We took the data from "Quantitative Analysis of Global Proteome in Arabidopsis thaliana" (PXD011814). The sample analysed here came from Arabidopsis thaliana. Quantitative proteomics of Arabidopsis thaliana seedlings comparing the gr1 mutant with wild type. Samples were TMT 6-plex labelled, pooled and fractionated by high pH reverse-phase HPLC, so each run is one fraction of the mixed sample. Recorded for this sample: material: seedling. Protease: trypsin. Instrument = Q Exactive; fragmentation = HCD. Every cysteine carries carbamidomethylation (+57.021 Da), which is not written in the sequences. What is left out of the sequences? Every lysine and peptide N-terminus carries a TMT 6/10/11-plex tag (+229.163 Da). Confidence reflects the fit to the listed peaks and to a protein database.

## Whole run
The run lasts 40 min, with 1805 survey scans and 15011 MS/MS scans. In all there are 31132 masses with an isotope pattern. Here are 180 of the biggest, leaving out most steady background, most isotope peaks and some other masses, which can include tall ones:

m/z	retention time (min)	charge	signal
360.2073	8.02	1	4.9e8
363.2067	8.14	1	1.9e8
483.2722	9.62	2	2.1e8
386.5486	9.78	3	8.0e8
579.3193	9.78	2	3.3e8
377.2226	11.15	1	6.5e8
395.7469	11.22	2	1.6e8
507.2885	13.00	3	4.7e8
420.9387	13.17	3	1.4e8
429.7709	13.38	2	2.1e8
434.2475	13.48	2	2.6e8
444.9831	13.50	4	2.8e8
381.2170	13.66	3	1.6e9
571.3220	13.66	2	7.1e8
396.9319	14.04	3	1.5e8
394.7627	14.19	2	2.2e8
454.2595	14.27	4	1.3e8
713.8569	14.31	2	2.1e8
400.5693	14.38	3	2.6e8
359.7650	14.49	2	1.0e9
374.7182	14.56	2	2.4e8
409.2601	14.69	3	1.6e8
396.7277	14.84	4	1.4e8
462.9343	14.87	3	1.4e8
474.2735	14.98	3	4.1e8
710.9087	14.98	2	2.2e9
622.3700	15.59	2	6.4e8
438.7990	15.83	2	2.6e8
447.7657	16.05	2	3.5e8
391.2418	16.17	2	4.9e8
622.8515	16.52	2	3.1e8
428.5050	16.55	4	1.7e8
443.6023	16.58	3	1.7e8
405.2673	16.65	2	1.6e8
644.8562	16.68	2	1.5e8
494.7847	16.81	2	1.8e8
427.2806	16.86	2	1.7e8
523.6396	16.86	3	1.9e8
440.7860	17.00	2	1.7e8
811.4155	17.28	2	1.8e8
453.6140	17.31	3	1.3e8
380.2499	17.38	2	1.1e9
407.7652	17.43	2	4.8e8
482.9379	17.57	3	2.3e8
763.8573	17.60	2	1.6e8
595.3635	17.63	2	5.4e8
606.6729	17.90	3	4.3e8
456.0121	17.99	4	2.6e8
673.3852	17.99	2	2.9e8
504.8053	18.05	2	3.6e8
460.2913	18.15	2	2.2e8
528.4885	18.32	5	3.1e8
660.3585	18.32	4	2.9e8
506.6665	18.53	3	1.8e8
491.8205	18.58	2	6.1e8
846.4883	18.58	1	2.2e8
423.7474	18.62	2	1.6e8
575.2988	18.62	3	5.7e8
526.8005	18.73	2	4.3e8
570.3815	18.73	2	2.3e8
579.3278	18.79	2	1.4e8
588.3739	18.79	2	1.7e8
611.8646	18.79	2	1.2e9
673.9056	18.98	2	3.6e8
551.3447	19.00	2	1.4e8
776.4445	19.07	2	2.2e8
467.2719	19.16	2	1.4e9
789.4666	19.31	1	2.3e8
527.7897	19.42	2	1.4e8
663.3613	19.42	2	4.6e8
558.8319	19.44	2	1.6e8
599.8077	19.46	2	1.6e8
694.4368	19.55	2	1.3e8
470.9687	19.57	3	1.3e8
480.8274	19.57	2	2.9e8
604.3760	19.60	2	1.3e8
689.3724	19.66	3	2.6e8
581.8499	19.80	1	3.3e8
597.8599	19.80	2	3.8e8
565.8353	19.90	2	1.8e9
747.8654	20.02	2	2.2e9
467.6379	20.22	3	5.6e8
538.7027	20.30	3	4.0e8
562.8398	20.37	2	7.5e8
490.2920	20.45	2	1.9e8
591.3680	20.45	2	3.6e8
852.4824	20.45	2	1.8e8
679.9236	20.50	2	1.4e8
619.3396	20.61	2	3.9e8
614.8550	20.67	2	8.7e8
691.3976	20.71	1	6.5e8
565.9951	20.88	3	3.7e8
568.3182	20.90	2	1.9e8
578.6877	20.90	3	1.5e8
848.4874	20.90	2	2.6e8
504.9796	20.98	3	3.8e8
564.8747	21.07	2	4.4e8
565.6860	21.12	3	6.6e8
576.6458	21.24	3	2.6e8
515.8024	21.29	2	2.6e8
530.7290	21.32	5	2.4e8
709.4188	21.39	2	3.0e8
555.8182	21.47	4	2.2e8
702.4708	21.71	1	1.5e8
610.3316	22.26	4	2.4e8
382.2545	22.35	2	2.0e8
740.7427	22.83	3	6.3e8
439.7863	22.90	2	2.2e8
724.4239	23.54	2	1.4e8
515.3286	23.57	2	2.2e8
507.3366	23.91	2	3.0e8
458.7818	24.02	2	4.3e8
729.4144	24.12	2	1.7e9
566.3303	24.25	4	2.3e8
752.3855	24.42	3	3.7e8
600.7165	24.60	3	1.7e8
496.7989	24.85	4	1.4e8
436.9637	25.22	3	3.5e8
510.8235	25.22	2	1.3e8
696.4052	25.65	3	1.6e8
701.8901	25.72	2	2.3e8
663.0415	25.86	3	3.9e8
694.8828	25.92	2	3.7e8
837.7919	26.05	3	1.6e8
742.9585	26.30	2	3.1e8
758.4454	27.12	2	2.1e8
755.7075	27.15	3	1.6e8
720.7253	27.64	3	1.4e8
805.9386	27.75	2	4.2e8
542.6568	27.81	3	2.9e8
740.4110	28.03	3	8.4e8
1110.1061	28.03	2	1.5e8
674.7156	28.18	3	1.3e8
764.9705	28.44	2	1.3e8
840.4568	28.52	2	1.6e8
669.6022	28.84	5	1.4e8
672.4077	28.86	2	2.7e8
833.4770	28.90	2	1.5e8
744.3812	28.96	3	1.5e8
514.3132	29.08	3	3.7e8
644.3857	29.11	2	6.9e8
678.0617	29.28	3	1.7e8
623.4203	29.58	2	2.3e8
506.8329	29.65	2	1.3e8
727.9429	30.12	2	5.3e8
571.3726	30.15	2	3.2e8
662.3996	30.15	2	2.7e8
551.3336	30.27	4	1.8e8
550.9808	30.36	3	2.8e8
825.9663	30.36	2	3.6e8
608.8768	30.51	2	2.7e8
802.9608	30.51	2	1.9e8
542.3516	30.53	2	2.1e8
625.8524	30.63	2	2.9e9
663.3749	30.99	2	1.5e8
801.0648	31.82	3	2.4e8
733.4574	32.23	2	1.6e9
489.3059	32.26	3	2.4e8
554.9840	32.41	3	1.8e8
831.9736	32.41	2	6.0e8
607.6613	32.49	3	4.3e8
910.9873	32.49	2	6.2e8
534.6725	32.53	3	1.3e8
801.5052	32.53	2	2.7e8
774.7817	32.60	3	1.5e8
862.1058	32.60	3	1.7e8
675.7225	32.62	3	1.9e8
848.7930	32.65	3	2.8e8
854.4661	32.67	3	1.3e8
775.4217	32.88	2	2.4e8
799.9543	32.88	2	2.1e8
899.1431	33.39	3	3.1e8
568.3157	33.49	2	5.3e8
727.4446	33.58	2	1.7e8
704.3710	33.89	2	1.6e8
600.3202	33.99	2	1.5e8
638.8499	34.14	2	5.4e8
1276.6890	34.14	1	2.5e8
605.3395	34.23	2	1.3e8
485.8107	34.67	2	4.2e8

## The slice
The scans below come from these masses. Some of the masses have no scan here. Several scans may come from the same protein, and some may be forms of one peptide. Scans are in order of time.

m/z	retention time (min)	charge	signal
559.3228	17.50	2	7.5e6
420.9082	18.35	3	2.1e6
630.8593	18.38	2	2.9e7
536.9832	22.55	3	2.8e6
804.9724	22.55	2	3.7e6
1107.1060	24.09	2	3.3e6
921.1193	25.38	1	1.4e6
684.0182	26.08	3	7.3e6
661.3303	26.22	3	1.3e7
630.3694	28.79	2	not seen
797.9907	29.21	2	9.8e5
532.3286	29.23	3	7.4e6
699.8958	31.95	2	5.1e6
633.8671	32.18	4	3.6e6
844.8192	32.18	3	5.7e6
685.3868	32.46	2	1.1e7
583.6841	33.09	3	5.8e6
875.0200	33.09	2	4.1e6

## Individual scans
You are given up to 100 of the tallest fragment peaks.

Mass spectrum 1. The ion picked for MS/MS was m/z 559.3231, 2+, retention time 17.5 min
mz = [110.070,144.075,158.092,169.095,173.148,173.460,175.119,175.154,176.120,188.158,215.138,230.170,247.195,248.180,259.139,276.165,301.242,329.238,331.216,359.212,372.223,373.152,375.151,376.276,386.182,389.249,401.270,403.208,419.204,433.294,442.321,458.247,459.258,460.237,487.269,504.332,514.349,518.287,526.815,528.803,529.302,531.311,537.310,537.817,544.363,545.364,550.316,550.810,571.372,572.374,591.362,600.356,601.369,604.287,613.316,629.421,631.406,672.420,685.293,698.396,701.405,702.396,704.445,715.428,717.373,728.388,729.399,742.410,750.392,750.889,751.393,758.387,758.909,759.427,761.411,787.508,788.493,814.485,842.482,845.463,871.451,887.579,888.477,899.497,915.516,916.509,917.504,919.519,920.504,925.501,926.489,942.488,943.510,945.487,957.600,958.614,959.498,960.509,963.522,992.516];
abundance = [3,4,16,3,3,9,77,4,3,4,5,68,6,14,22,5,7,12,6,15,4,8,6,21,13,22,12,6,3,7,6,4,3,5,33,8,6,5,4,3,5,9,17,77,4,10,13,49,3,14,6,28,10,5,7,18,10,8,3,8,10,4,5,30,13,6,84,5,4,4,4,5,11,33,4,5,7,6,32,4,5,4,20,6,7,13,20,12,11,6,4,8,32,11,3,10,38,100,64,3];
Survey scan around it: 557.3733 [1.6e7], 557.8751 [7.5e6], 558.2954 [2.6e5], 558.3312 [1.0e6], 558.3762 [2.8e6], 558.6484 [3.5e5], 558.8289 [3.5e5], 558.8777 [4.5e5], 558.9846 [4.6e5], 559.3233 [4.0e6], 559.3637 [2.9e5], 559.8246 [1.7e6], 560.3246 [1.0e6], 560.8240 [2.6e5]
Proposed sequence: EQIEITR [high, 99%]
Protein: TOM1-like protein 2 (TOL2, Q9LNC6)
Peaks accounted for: 158.092 y1-NH3, 175.119 y1, 176.120 y1 iso1, 230.170 cleaved tag, 259.139 y2-NH3, 276.165 y2, 331.216 a1, 359.212 b1, 372.223 y3-NH3, 389.249 y3, 487.269 b2, 518.287 y4, 550.316 precursor-H2O²⁺, 550.810 precursor-NH3²⁺, 600.356 b3, 701.405 a4, 729.399 b4, 742.410 y6-NH3, 759.427 y6, 814.485 a5, 842.482 b5, 926.489 b6-NH3

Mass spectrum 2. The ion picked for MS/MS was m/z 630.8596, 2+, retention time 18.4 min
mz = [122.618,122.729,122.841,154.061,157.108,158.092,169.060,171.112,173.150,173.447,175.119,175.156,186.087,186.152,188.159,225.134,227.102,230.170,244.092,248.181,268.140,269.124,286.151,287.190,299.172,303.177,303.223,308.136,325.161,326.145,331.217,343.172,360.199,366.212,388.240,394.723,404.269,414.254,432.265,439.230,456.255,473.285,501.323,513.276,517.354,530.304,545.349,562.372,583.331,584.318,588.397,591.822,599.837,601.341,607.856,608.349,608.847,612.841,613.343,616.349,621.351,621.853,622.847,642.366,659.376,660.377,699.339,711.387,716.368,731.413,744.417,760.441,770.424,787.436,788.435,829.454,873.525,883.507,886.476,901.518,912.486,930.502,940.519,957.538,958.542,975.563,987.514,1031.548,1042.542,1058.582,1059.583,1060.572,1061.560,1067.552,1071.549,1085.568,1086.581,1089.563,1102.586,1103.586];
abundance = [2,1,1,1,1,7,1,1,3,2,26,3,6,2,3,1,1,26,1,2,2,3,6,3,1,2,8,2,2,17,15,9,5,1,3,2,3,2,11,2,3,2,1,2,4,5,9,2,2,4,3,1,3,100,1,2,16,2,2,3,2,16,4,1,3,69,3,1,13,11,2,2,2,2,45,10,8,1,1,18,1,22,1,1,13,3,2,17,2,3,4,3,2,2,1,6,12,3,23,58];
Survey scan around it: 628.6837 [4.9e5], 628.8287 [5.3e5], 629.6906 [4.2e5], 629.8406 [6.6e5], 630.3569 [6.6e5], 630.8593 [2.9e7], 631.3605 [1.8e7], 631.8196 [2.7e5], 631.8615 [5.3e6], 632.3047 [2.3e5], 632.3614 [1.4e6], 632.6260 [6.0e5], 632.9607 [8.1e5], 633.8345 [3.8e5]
Proposed sequence: TTIDAGLGQR [high, 99%]
Protein: V-type proton ATPase subunit a3 (VHA-a3, Q8W4S4)
Peaks accounted for: 157.108 y1-H2O, 158.092 y1-NH3, 171.112 int(GL), 175.119 y1, 186.087 int(GQ), 230.170 cleaved tag, 244.092 int(DAG), 286.151 y2-NH3, 299.172 int(LGQ), 303.177 y2, 303.223 a1, 331.217 b1, 343.172 y3-NH3, 360.199 y3, 404.269 a2, 414.254 b2-H2O, 432.265 b2, 456.255 y4-NH3, 473.285 y4, 513.276 y5-NH3, 517.354 a3, 530.304 y5, 545.349 b3, 584.318 y6-NH3, 601.341 y6, 621.853 precursor-H2O²⁺, 642.366 b4-H2O, 660.377 b4, 699.339 y7-NH3, 716.368 y7, 731.413 b5, 760.441 a6, 770.424 b6-H2O, 788.435 b6, 829.454 y8, 873.525 a7, 883.507 b7-H2O, 901.518 b7, 912.486 y9-H2O, 930.502 y9, 958.542 b8

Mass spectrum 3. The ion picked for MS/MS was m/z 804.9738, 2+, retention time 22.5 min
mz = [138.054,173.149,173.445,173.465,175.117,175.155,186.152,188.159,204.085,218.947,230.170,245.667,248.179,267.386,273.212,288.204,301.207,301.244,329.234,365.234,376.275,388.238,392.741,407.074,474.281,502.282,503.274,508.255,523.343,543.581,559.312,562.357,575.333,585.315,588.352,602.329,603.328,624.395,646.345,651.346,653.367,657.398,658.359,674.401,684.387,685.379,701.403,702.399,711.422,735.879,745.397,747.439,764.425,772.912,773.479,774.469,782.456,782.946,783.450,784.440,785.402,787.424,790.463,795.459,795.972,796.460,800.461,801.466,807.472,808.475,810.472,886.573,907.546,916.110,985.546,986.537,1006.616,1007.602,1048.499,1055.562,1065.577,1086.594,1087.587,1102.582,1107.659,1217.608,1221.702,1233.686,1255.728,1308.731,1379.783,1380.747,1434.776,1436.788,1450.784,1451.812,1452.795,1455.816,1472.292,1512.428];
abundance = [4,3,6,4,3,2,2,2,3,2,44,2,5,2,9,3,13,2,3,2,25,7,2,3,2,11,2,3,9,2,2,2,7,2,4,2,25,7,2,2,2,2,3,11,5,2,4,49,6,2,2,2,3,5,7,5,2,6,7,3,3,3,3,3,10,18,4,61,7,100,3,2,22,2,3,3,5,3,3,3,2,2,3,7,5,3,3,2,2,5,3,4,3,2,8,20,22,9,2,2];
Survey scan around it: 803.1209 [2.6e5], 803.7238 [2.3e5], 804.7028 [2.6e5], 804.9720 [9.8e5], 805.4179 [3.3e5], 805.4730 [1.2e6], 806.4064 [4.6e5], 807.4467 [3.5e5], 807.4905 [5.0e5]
Proposed sequence: ASNTVVPSTFK [high, 99%]
Protein: Probable ADP-ribosylation factor GTPase-activating protein AGD8 (AGD8, Q8H100)
Peaks accounted for: 230.170 cleaved tag, 273.212 a1, 301.207 b1, 376.275 y1, 388.238 b2, 474.281 a3, 502.282 b3, 523.343 y2, 575.333 a4, 585.315 b4-H2O, 603.328 b4, 624.395 y3, 674.401 a5, 684.387 b5-H2O, 702.399 b5, 711.422 y4, 783.450 b6-H2O, 784.440 b6-NH3, 790.463 y5-H2O, 795.972 precursor-H2O²⁺, 796.460 precursor-NH3²⁺, 801.466 b6, 808.475 y5, 907.546 y6, 985.546 b8, 1006.616 y7, 1086.594 b9, 1107.659 y8, 1221.702 y9, 1308.731 y10

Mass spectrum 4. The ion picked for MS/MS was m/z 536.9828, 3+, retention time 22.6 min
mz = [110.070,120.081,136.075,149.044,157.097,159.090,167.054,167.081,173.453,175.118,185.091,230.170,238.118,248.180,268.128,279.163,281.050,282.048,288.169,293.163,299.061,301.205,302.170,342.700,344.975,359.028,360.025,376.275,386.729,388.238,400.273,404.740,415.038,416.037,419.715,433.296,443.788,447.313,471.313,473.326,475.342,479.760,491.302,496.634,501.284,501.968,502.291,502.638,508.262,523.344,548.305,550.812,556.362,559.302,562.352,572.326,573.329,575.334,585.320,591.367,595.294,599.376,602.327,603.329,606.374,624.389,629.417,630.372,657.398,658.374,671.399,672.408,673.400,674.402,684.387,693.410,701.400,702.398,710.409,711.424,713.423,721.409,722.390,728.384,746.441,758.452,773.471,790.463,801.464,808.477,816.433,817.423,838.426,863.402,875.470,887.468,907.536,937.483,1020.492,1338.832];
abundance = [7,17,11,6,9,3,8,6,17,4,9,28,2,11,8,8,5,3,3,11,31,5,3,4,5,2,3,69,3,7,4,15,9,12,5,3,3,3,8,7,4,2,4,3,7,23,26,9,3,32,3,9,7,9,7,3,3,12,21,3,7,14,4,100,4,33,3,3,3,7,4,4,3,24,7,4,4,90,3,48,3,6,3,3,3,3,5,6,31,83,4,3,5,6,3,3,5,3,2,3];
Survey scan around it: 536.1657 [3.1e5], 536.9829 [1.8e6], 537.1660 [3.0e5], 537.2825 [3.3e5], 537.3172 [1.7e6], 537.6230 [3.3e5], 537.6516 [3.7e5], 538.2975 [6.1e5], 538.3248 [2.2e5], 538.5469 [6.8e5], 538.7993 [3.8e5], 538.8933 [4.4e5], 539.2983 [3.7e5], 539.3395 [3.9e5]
Same neutral mass as scan 3, at another charge and at about the same time. Shared peaks include scan 3's b5, b6, y1, y2, y3, y4, y5 and y6.
Proposed sequence: ASNTVVPSTFK [high, 99%]
Protein: Probable ADP-ribosylation factor GTPase-activating protein AGD8 (AGD8, Q8H100)
Peaks accounted for: 120.081 imm(F), 157.097 int(PS-CO), 167.081 int(PS-H2O), 185.091 int(PS), 230.170 cleaved tag, 301.205 b1, 376.275 y1, 388.238 b2, 404.740 y5²⁺, 523.344 y2, 575.334 a4, 585.320 b4-H2O, 603.329 b4, 606.374 y3-H2O, 624.389 y3, 674.402 a5, 684.387 b5-H2O, 693.410 y4-H2O, 702.398 b5, 711.424 y4, 773.471 a6, 790.463 y5-H2O, 801.464 b6, 808.477 y5, 907.536 y6

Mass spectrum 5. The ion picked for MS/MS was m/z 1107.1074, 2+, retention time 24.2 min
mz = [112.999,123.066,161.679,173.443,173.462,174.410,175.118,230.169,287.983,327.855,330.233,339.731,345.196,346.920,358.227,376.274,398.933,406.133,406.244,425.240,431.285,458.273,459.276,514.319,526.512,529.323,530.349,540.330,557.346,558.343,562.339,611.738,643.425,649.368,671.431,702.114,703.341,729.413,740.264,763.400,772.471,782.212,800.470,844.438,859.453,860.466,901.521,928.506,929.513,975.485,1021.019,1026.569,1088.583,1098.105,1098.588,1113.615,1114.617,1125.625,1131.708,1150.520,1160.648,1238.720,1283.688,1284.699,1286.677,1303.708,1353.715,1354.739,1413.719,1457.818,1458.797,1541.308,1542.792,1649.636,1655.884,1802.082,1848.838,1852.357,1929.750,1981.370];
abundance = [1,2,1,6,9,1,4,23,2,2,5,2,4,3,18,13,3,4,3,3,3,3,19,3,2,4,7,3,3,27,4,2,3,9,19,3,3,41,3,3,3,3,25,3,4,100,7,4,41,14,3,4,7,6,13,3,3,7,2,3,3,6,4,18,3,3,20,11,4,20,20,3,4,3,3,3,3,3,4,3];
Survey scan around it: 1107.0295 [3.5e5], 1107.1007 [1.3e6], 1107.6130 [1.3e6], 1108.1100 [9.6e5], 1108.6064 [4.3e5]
Proposed sequence: QTVIEEPVIDPNSGEK [high, 99%]
Protein: V-type proton ATPase subunit a3 (VHA-a3, Q8W4S4)
Peaks accounted for: 230.169 cleaved tag, 330.233 a1, 358.227 b1, 376.274 y1, 425.240 int(PVID), 431.285 a2, 459.276 b2, 530.349 a3, 540.330 b3-H2O, 558.343 b3, 562.339 y3, 649.368 y4, 671.431 b4, 763.400 y5, 772.471 a5, 800.470 b5, 860.466 y6, 901.521 a6, 928.506 y15²⁺, 929.513 b6, 975.485 y7, 1026.569 b7, 1088.583 y8, 1098.105 precursor-H2O²⁺, 1098.588 precursor-NH3²⁺, 1125.625 b8, 1238.720 b9, 1284.699 y10, 1413.719 y11, 1542.792 y12, 1655.884 y13

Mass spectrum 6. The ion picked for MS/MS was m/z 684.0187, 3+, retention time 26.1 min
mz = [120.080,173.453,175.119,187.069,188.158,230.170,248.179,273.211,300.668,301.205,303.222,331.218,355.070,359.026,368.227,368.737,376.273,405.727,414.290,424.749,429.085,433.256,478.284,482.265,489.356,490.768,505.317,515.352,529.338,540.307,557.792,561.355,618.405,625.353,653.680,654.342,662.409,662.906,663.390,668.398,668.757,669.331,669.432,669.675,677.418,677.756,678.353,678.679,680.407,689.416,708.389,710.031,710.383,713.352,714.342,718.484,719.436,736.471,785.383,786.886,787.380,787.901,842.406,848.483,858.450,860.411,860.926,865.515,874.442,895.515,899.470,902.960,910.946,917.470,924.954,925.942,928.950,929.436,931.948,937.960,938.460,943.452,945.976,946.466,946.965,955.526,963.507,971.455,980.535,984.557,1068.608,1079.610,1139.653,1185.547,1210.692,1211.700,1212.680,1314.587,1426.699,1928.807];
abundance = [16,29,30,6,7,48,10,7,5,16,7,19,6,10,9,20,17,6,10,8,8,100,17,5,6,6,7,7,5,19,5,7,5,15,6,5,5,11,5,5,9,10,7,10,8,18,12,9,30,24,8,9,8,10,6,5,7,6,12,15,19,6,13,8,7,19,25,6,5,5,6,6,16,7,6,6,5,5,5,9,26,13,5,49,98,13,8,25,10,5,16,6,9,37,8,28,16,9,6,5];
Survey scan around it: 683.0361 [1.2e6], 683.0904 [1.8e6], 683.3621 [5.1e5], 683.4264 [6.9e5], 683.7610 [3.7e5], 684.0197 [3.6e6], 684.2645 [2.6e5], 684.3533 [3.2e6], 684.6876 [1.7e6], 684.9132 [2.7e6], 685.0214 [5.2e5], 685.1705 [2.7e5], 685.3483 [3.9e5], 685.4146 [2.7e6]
Proposed sequence: TFFCGEVDEGFKR [high, 99%]
Protein: Methionine aminopeptidase (AT9943_LOCUS1132, A0A7G2DUE0)
Peaks accounted for: 120.080 imm(F), 175.119 y1, 230.170 cleaved tag, 303.222 a1, 331.218 b1, 368.737 y4²⁺, 424.749 y5-NH3²⁺, 433.256 y5²⁺, 478.284 b2, 482.265 y6-NH3²⁺, 490.768 y6²⁺, 515.352 y2-NH3, 540.307 y7²⁺, 625.353 b3, 662.409 y3-NH3, 678.353 precursor-NH3³⁺, 713.352 y10²⁺, 719.436 y4-NH3, 736.471 y4, 785.383 b4, 786.886 y11²⁺, 842.406 b5, 848.483 y5-NH3, 860.411 y12²⁺, 865.515 y5, 938.460 b12²⁺, 943.452 a6, 963.507 y6-NH3, 971.455 b6, 980.535 y6, 1079.610 y7, 1185.547 b8, 1314.587 b9

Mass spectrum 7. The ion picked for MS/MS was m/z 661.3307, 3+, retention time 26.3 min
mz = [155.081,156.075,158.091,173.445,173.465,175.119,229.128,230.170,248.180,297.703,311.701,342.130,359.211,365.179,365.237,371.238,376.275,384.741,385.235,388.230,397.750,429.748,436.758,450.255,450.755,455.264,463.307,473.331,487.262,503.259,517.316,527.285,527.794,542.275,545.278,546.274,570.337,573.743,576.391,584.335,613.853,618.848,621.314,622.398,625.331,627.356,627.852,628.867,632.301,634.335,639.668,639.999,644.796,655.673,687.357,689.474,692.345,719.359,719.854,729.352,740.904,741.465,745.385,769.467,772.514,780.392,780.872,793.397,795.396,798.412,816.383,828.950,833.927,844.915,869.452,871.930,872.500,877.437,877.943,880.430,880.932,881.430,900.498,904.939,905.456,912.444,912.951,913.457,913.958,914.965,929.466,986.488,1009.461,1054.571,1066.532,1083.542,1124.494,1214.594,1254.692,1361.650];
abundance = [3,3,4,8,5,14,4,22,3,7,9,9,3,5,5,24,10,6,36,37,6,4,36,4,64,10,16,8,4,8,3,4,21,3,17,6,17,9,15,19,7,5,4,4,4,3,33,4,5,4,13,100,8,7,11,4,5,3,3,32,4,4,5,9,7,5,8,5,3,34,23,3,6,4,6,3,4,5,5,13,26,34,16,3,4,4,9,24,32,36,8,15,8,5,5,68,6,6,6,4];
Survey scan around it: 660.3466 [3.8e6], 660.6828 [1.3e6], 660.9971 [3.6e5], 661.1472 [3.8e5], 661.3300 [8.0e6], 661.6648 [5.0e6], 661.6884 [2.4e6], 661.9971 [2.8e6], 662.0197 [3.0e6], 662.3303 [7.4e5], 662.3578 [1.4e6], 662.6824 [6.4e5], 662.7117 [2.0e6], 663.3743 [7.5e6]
Proposed sequence: no peptide assigned

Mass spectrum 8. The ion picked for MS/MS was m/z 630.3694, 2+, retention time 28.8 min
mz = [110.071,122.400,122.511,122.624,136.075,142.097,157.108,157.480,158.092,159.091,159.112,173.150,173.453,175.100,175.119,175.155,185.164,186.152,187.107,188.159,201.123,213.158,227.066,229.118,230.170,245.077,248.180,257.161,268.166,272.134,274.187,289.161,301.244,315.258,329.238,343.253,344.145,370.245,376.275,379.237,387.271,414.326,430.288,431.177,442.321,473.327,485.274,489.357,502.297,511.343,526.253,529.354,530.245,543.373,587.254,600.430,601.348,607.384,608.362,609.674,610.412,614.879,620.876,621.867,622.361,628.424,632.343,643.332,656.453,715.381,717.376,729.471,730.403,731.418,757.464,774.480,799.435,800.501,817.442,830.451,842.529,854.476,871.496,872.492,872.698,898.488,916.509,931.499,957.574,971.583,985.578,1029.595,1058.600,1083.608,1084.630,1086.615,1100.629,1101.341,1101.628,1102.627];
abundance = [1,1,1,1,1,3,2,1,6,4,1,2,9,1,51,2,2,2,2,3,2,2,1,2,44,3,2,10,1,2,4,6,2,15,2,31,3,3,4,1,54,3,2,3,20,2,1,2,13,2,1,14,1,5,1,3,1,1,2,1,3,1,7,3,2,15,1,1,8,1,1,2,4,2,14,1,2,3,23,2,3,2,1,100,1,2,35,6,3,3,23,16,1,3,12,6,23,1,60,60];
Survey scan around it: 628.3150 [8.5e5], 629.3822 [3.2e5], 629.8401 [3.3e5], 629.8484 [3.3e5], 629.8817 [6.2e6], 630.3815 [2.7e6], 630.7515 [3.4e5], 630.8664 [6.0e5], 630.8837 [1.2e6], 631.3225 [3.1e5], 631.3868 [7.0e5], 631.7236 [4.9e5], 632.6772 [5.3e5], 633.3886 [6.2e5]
Proposed sequence: VTLIWENR [fairly high, 90%]
Protein: F10B6.35 (Q9LQT7)
Peaks accounted for: 157.108 y1-H2O, 158.092 y1-NH3, 159.091 imm(W), 175.119 y1, 230.170 cleaved tag, 272.134 y2-NH3, 289.161 y2, 301.244 a1, 329.238 b1, 430.288 b2, 543.373 b3, 587.254 y4-NH3, 656.453 b4, 830.451 y6, 842.529 b5, 931.499 y7, 971.583 b6
Another precursor seems to contribute: LVSVEDIVR/2 at m/z 629.88, with 274.187 y2, 387.271 y3, 442.321 b2, 502.297 y4, 529.354 b3, 628.424 b4, 730.403 y6, 757.464 b5, 817.442 y7, 872.492 b6, 916.509 y8, 985.578 b7

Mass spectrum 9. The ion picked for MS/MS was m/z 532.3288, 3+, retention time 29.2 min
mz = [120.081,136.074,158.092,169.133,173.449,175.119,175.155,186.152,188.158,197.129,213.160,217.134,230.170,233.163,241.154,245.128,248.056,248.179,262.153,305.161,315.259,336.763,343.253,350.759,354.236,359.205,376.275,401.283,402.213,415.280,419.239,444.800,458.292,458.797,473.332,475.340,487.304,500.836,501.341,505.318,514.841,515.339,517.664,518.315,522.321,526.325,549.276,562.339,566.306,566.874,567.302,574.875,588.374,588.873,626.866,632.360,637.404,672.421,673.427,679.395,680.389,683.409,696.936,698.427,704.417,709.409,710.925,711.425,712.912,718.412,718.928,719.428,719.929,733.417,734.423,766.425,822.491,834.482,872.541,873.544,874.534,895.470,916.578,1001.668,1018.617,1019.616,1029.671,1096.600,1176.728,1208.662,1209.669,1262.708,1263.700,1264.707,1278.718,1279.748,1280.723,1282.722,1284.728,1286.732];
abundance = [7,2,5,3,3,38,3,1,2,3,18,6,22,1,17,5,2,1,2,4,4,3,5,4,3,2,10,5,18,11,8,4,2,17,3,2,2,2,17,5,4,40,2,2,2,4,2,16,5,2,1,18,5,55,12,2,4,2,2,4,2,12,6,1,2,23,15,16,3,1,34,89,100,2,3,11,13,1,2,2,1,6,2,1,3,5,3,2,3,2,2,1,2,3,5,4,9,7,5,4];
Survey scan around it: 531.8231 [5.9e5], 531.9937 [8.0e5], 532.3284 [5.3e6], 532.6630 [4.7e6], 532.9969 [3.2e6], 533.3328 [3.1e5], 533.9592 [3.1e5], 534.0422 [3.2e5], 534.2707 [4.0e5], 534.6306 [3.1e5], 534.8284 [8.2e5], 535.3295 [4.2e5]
Proposed sequence: LKESLFPFR [high, 99%]
Protein: Protein YIP (At3g05280, A0A384K8E3)
Peaks accounted for: 120.081 imm(F), 158.092 y1-NH3, 175.119 y1, 230.170 cleaved tag, 305.161 y2-NH3, 315.259 a1, 343.253 b1, 350.759 b2²⁺, 402.213 y3-NH3, 415.280 b3²⁺, 419.239 y3, 458.797 b4²⁺, 515.339 b5²⁺, 526.325 precursor-H2O³⁺, 549.276 y4-NH3, 566.306 y4, 588.873 b6²⁺, 626.866 y8²⁺, 637.404 b7²⁺, 679.395 y5, 766.425 y6, 895.470 y7, 916.578 b4, 1029.671 b5, 1176.728 b6

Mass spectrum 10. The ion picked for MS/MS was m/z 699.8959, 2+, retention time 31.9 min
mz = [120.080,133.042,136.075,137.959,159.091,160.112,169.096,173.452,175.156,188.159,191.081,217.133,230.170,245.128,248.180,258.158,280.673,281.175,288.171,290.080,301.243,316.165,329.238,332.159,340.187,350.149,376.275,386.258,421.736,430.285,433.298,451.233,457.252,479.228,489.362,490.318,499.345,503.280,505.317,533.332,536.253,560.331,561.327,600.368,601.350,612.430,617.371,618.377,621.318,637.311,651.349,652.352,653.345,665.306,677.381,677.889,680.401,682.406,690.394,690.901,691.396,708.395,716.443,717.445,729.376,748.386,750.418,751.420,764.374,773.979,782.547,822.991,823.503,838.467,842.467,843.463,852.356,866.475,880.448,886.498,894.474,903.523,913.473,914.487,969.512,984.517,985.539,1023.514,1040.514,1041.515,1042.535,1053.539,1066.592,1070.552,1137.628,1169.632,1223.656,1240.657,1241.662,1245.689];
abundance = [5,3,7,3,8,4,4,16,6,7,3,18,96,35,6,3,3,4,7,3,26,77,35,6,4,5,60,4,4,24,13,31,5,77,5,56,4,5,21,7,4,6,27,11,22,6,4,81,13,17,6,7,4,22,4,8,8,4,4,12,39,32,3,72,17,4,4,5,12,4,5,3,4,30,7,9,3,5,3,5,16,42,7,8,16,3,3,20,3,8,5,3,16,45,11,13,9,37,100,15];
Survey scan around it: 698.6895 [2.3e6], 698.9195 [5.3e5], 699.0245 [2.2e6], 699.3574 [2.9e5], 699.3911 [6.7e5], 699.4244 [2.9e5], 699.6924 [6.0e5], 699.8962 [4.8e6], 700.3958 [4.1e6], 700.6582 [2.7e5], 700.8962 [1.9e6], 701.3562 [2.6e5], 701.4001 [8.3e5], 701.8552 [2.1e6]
Proposed sequence: VTMFWEK [high, 99%]
Protein: F10B6.35 (Q9LQT7)
Peaks accounted for: 120.080 imm(F), 159.091 imm(W), 230.170 cleaved tag, 301.243 a1, 329.238 b1, 376.275 y1, 430.285 b2, 505.317 y2, 533.332 a3, 561.327 b3, 680.401 a4, 691.396 y3, 708.395 b4, 838.467 y4, 866.475 a5, 894.474 b5, 969.512 y5, 1023.514 b6, 1070.552 y6

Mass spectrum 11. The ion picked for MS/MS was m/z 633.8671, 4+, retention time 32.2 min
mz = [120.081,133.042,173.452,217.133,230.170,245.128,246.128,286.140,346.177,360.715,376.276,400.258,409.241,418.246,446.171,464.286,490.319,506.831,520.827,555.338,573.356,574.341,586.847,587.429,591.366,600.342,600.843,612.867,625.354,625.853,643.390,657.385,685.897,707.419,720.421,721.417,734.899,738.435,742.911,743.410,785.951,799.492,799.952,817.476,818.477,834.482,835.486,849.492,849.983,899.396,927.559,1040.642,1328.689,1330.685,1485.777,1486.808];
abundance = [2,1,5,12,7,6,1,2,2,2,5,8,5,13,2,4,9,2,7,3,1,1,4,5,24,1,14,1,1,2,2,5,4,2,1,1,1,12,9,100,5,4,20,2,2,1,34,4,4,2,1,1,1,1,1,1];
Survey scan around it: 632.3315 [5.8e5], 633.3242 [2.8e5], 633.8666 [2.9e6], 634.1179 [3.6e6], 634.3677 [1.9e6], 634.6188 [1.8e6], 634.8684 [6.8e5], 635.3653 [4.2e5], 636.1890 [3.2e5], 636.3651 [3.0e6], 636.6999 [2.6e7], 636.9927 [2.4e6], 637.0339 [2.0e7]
Proposed sequence: KPDQLCLGDLVPFTNK [high, 99%]
Protein: Methionine aminopeptidase (AT9943_LOCUS1132, A0A7G2DUE0)
Peaks accounted for: 120.081 imm(F), 133.042 imm(C(cam)), 217.133 int(PF-CO), 230.170 cleaved tag, 245.128 int(PF), 286.140 int(LGD), 346.177 int(PFT), 360.715 y4-H2O²⁺, 376.276 y1, 400.258 b3²⁺, 409.241 y5-H2O²⁺, 418.246 y5²⁺, 446.171 int(CLGD), 464.286 b4²⁺, 490.319 y2, 520.827 b5²⁺, 573.356 y3-H2O, 574.341 y3-NH3, 587.429 b1, 591.366 y3, 600.843 b6²⁺, 657.385 b7²⁺, 685.897 b8²⁺, 720.421 y4-H2O, 734.899 b9-NH3²⁺, 738.435 y4, 743.410 b9²⁺, 799.952 b10²⁺, 817.476 y5-H2O, 835.486 y5, 849.492 b11²⁺, 927.559 b4, 1040.642 b5

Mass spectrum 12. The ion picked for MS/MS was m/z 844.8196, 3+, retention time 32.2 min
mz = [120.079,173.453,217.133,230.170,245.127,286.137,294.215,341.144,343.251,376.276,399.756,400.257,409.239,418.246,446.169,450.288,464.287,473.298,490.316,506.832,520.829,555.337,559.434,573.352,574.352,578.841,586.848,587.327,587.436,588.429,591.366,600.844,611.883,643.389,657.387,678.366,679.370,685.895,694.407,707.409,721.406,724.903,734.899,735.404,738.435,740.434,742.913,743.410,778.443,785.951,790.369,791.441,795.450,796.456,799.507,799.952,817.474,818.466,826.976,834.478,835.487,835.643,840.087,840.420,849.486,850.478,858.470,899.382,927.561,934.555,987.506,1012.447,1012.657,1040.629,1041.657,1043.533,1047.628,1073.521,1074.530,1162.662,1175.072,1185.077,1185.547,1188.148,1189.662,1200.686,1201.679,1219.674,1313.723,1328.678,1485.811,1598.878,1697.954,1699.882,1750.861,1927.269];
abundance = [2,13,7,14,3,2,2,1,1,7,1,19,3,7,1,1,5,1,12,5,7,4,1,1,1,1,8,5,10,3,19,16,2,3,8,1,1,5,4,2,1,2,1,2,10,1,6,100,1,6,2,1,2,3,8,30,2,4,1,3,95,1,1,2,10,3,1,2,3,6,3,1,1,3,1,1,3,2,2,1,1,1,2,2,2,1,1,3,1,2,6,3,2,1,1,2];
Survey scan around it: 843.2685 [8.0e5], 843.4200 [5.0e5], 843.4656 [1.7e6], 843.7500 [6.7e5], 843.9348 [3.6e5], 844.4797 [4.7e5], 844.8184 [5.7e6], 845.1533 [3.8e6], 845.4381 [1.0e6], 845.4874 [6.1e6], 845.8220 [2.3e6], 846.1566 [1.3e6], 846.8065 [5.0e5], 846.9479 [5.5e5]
The same neutral mass as scan 11, at another charge and at about the same time. Recurring here: that scan's b10²⁺, b11²⁺, y1, y2, y3, y4, y5 and y5²⁺.
Proposed sequence: KPDQLCLGDLVPFTNK [high, 99%]
Protein: Methionine aminopeptidase (AT9943_LOCUS1132, A0A7G2DUE0)
Peaks accounted for: 120.079 imm(F), 217.133 int(PF-CO), 230.170 cleaved tag, 245.127 int(PF), 294.215 b1²⁺, 341.144 int(PDQ), 376.276 y1, 400.257 b3²⁺, 409.239 y5-H2O²⁺, 418.246 y5²⁺, 446.169 int(CLGD), 464.287 b4²⁺, 473.298 y2-NH3, 490.316 y2, 520.829 b5²⁺, 559.434 a1, 573.352 y3-H2O, 591.366 y3, 600.844 b6²⁺, 657.387 b7²⁺, 685.895 b8²⁺, 721.406 y4-NH3, 734.899 b9-NH3²⁺, 735.404 b9-NH3²⁺ iso1, 738.435 y4, 743.410 b9²⁺, 791.441 b10-NH3²⁺, 799.507 b3, 799.952 b10²⁺, 817.474 y5-H2O, 818.466 y5-NH3, 835.487 y5, 849.486 b11²⁺, 858.470 y13-H2O²⁺, 927.561 b4, 934.555 y6, 1047.628 y7, 1162.662 y8, 1200.686 b6, 1201.679 y9-H2O, 1219.674 y9, 1485.811 b9, 1697.954 b11

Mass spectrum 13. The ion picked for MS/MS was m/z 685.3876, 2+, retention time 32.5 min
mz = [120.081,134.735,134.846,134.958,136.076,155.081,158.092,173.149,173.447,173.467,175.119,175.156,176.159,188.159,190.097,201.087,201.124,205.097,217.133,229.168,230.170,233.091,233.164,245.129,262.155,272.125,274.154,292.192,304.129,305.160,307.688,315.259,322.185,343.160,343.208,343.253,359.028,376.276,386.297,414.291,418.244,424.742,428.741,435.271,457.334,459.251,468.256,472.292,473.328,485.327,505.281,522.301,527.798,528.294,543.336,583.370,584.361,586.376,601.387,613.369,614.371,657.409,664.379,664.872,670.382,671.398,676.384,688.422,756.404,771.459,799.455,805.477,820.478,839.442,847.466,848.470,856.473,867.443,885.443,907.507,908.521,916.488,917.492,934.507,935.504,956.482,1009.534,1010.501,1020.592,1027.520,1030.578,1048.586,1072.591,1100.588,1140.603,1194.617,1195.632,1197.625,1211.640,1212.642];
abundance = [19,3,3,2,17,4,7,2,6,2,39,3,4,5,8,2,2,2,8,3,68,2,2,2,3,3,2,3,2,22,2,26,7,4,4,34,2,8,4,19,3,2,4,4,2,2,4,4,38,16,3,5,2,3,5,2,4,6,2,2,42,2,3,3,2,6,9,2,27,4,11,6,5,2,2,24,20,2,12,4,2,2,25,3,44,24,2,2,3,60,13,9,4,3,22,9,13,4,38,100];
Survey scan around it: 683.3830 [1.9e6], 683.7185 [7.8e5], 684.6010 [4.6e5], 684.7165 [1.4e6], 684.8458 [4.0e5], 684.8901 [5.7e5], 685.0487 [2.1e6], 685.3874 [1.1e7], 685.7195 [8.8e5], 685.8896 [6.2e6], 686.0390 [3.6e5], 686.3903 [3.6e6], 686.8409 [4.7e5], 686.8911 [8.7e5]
Proposed sequence: LAAEAYSIFR [high, 99%]
Protein: Alpha-amylase 3, chloroplastic (AMY3, Q94A41)
Peaks accounted for: 120.081 imm(F), 136.076 imm(Y), 158.092 y1-NH3, 175.119 y1, 201.087 int(AE), 201.124 int(SI), 230.170 cleaved tag, 272.125 int(AAE), 305.160 y2-NH3, 315.259 a1, 322.185 y2, 343.160 int(AAEA), 343.253 b1, 386.297 a2, 414.291 b2, 418.244 y3-NH3, 435.271 y3, 457.334 a3, 485.327 b3, 505.281 y4-NH3, 522.301 y4, 586.376 a4, 614.371 b4, 676.384 precursor-H2O²⁺, 756.404 y6, 820.478 a6, 848.470 b6, 867.443 y7-H2O, 885.443 y7, 907.507 a7, 917.492 b7-H2O, 935.504 b7, 956.482 y8, 1010.501 y9-NH3, 1020.592 a8, 1027.520 y9, 1030.578 b8-H2O, 1048.586 b8

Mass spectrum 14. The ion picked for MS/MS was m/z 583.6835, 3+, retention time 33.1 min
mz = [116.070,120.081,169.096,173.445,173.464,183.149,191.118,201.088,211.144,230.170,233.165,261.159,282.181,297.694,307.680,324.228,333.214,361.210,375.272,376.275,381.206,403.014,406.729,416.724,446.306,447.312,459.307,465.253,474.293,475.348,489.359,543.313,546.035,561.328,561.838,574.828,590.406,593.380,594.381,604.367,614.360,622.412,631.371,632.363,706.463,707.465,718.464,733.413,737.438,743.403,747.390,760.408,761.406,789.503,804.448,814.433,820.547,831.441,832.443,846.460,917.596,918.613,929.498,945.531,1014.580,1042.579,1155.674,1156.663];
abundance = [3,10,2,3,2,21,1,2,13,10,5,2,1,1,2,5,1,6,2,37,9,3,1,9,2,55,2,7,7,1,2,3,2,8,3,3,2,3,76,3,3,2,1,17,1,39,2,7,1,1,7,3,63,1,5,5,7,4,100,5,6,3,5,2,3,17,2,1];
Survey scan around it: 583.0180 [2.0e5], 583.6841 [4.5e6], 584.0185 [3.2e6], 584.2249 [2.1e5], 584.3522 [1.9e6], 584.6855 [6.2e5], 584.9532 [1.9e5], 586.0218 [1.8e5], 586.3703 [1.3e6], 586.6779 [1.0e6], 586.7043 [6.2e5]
Proposed sequence: MISAEAPILFAK [high, 99%]
Protein: Nuclear transcription factor Y subunit C-1 (NFYC1, Q9SMP0) (or a close relative)
Peaks accounted for: 120.081 imm(F), 169.096 int(AP), 183.149 int(PI-CO), 201.088 int(AE), 211.144 int(PI), 230.170 cleaved tag, 233.165 int(LF-CO), 261.159 int(LF), 282.181 int(API), 297.694 y3²⁺, 324.228 int(PIL), 333.214 a1, 361.210 b1, 376.275 y1, 447.312 y2, 459.307 y6²⁺, 474.293 b2, 543.313 b3-H2O, 561.328 b3, 594.381 y3, 604.367 a4, 632.363 b4, 707.465 y4, 733.413 a5, 743.403 b5-H2O, 761.406 b5, 804.448 a6, 814.433 b6-H2O, 820.547 y5, 832.443 b6, 917.596 y6, 929.498 b7, 1014.580 a8, 1042.579 b8, 1155.674 b9

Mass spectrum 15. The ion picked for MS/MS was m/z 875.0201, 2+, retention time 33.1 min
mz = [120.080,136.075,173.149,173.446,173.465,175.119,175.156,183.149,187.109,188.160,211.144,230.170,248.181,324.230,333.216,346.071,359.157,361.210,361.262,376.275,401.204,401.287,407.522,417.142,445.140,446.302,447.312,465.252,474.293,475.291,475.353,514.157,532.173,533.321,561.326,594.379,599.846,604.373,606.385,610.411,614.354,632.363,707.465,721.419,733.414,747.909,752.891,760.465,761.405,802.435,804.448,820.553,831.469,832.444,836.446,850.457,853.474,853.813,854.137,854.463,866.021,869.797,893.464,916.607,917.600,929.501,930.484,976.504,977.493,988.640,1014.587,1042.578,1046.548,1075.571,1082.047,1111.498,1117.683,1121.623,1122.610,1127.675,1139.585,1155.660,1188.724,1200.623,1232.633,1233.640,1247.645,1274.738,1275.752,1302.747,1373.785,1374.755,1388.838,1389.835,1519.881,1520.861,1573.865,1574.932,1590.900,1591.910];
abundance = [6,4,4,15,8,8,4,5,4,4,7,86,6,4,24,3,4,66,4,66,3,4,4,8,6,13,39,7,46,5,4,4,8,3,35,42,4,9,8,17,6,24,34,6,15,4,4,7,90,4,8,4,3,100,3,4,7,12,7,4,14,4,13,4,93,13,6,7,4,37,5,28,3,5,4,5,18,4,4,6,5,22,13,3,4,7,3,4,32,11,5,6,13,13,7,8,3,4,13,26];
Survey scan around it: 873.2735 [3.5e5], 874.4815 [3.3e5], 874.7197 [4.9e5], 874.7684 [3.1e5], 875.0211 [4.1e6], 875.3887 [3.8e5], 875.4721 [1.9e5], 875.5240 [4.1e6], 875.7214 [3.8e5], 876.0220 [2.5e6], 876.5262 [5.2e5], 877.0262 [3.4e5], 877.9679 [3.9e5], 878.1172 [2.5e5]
The same neutral mass as scan 14, at another charge and at about the same time. Shared peaks include scan 14's b8, b9, y1, y2, y3, y4, y5 and y6.
Proposed sequence: MISAEAPILFAK [high, 99%]
Protein: Nuclear transcription factor Y subunit C-1 (NFYC1, Q9SMP0) (or a close relative)
Peaks accounted for: 120.080 imm(F), 183.149 int(PI-CO), 211.144 int(PI), 230.170 cleaved tag, 324.230 int(PIL), 333.216 a1, 359.157 int(SAEA), 361.210 b1, 376.275 y1, 401.204 int(ISAE), 446.302 a2, 447.312 y2, 474.293 b2, 561.326 b3, 594.379 y3, 614.354 b4-H2O, 632.363 b4, 707.465 y4, 733.414 a5, 761.405 b5, 804.448 a6, 820.553 y5, 832.444 b6, 866.021 precursor-H2O²⁺, 917.600 y6, 929.501 b7, 988.640 y7, 1014.587 a8, 1042.578 b8, 1117.683 y8, 1127.675 a9, 1155.660 b9, 1188.724 y9, 1275.752 y10, 1373.785 b11, 1388.838 y11, 1389.835 y11 iso1

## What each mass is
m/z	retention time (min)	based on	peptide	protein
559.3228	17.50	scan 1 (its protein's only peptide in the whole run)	EQIEITR	TOL2 (rests on one peptide)
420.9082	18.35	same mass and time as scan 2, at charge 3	TTIDAGLGQR	VHA-a3
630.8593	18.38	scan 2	TTIDAGLGQR	VHA-a3
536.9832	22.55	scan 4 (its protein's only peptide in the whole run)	ASNTVVPSTFK	AGD8 (rests on one peptide)
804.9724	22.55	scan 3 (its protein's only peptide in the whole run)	ASNTVVPSTFK	AGD8 (rests on one peptide)
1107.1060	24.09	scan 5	QTVIEEPVIDPNSGEK	VHA-a3
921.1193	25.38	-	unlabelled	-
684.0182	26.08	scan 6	TFFCGEVDEGFKR	Methionine aminopeptidase (A0A7G2DUE0)
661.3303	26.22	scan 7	unlabelled	-
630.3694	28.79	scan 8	VTLIWENR	F10B6.35 (Q9LQT7)
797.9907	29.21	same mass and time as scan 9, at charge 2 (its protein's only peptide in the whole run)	LKESLFPFR	Protein YIP (A0A384K8E3) (rests on one peptide)
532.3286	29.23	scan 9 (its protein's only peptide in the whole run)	LKESLFPFR	Protein YIP (A0A384K8E3) (rests on one peptide)
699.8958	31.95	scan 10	VTMFWEK	F10B6.35 (Q9LQT7)
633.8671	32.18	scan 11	KPDQLCLGDLVPFTNK	Methionine aminopeptidase (A0A7G2DUE0)
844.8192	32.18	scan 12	KPDQLCLGDLVPFTNK	Methionine aminopeptidase (A0A7G2DUE0)
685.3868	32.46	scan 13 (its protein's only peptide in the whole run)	LAAEAYSIFR	AMY3 (rests on one peptide)
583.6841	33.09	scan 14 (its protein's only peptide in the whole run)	MISAEAPILFAK	NFYC1 (or a close relative) (rests on one peptide)
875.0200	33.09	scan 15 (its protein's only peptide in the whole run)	MISAEAPILFAK	NFYC1 (or a close relative) (rests on one peptide)

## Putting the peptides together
- Scans 2 and 5: 2 peptides of V-type proton ATPase subunit a3 (VHA-a3, Q8W4S4). These scans cover residues 222-237 and 293-302 of its 821 residues.
- Scans 6, 11 and 12: 2 peptides of Methionine aminopeptidase (AT9943_LOCUS1132, A0A7G2DUE0). These scans cover residues 231-243 and 469-484 of its 618 residues.
- Scans 8 and 10: 2 peptides of F10B6.35 (Q9LQT7). These scans cover residues 262-268 and 522-529 of its 561 residues.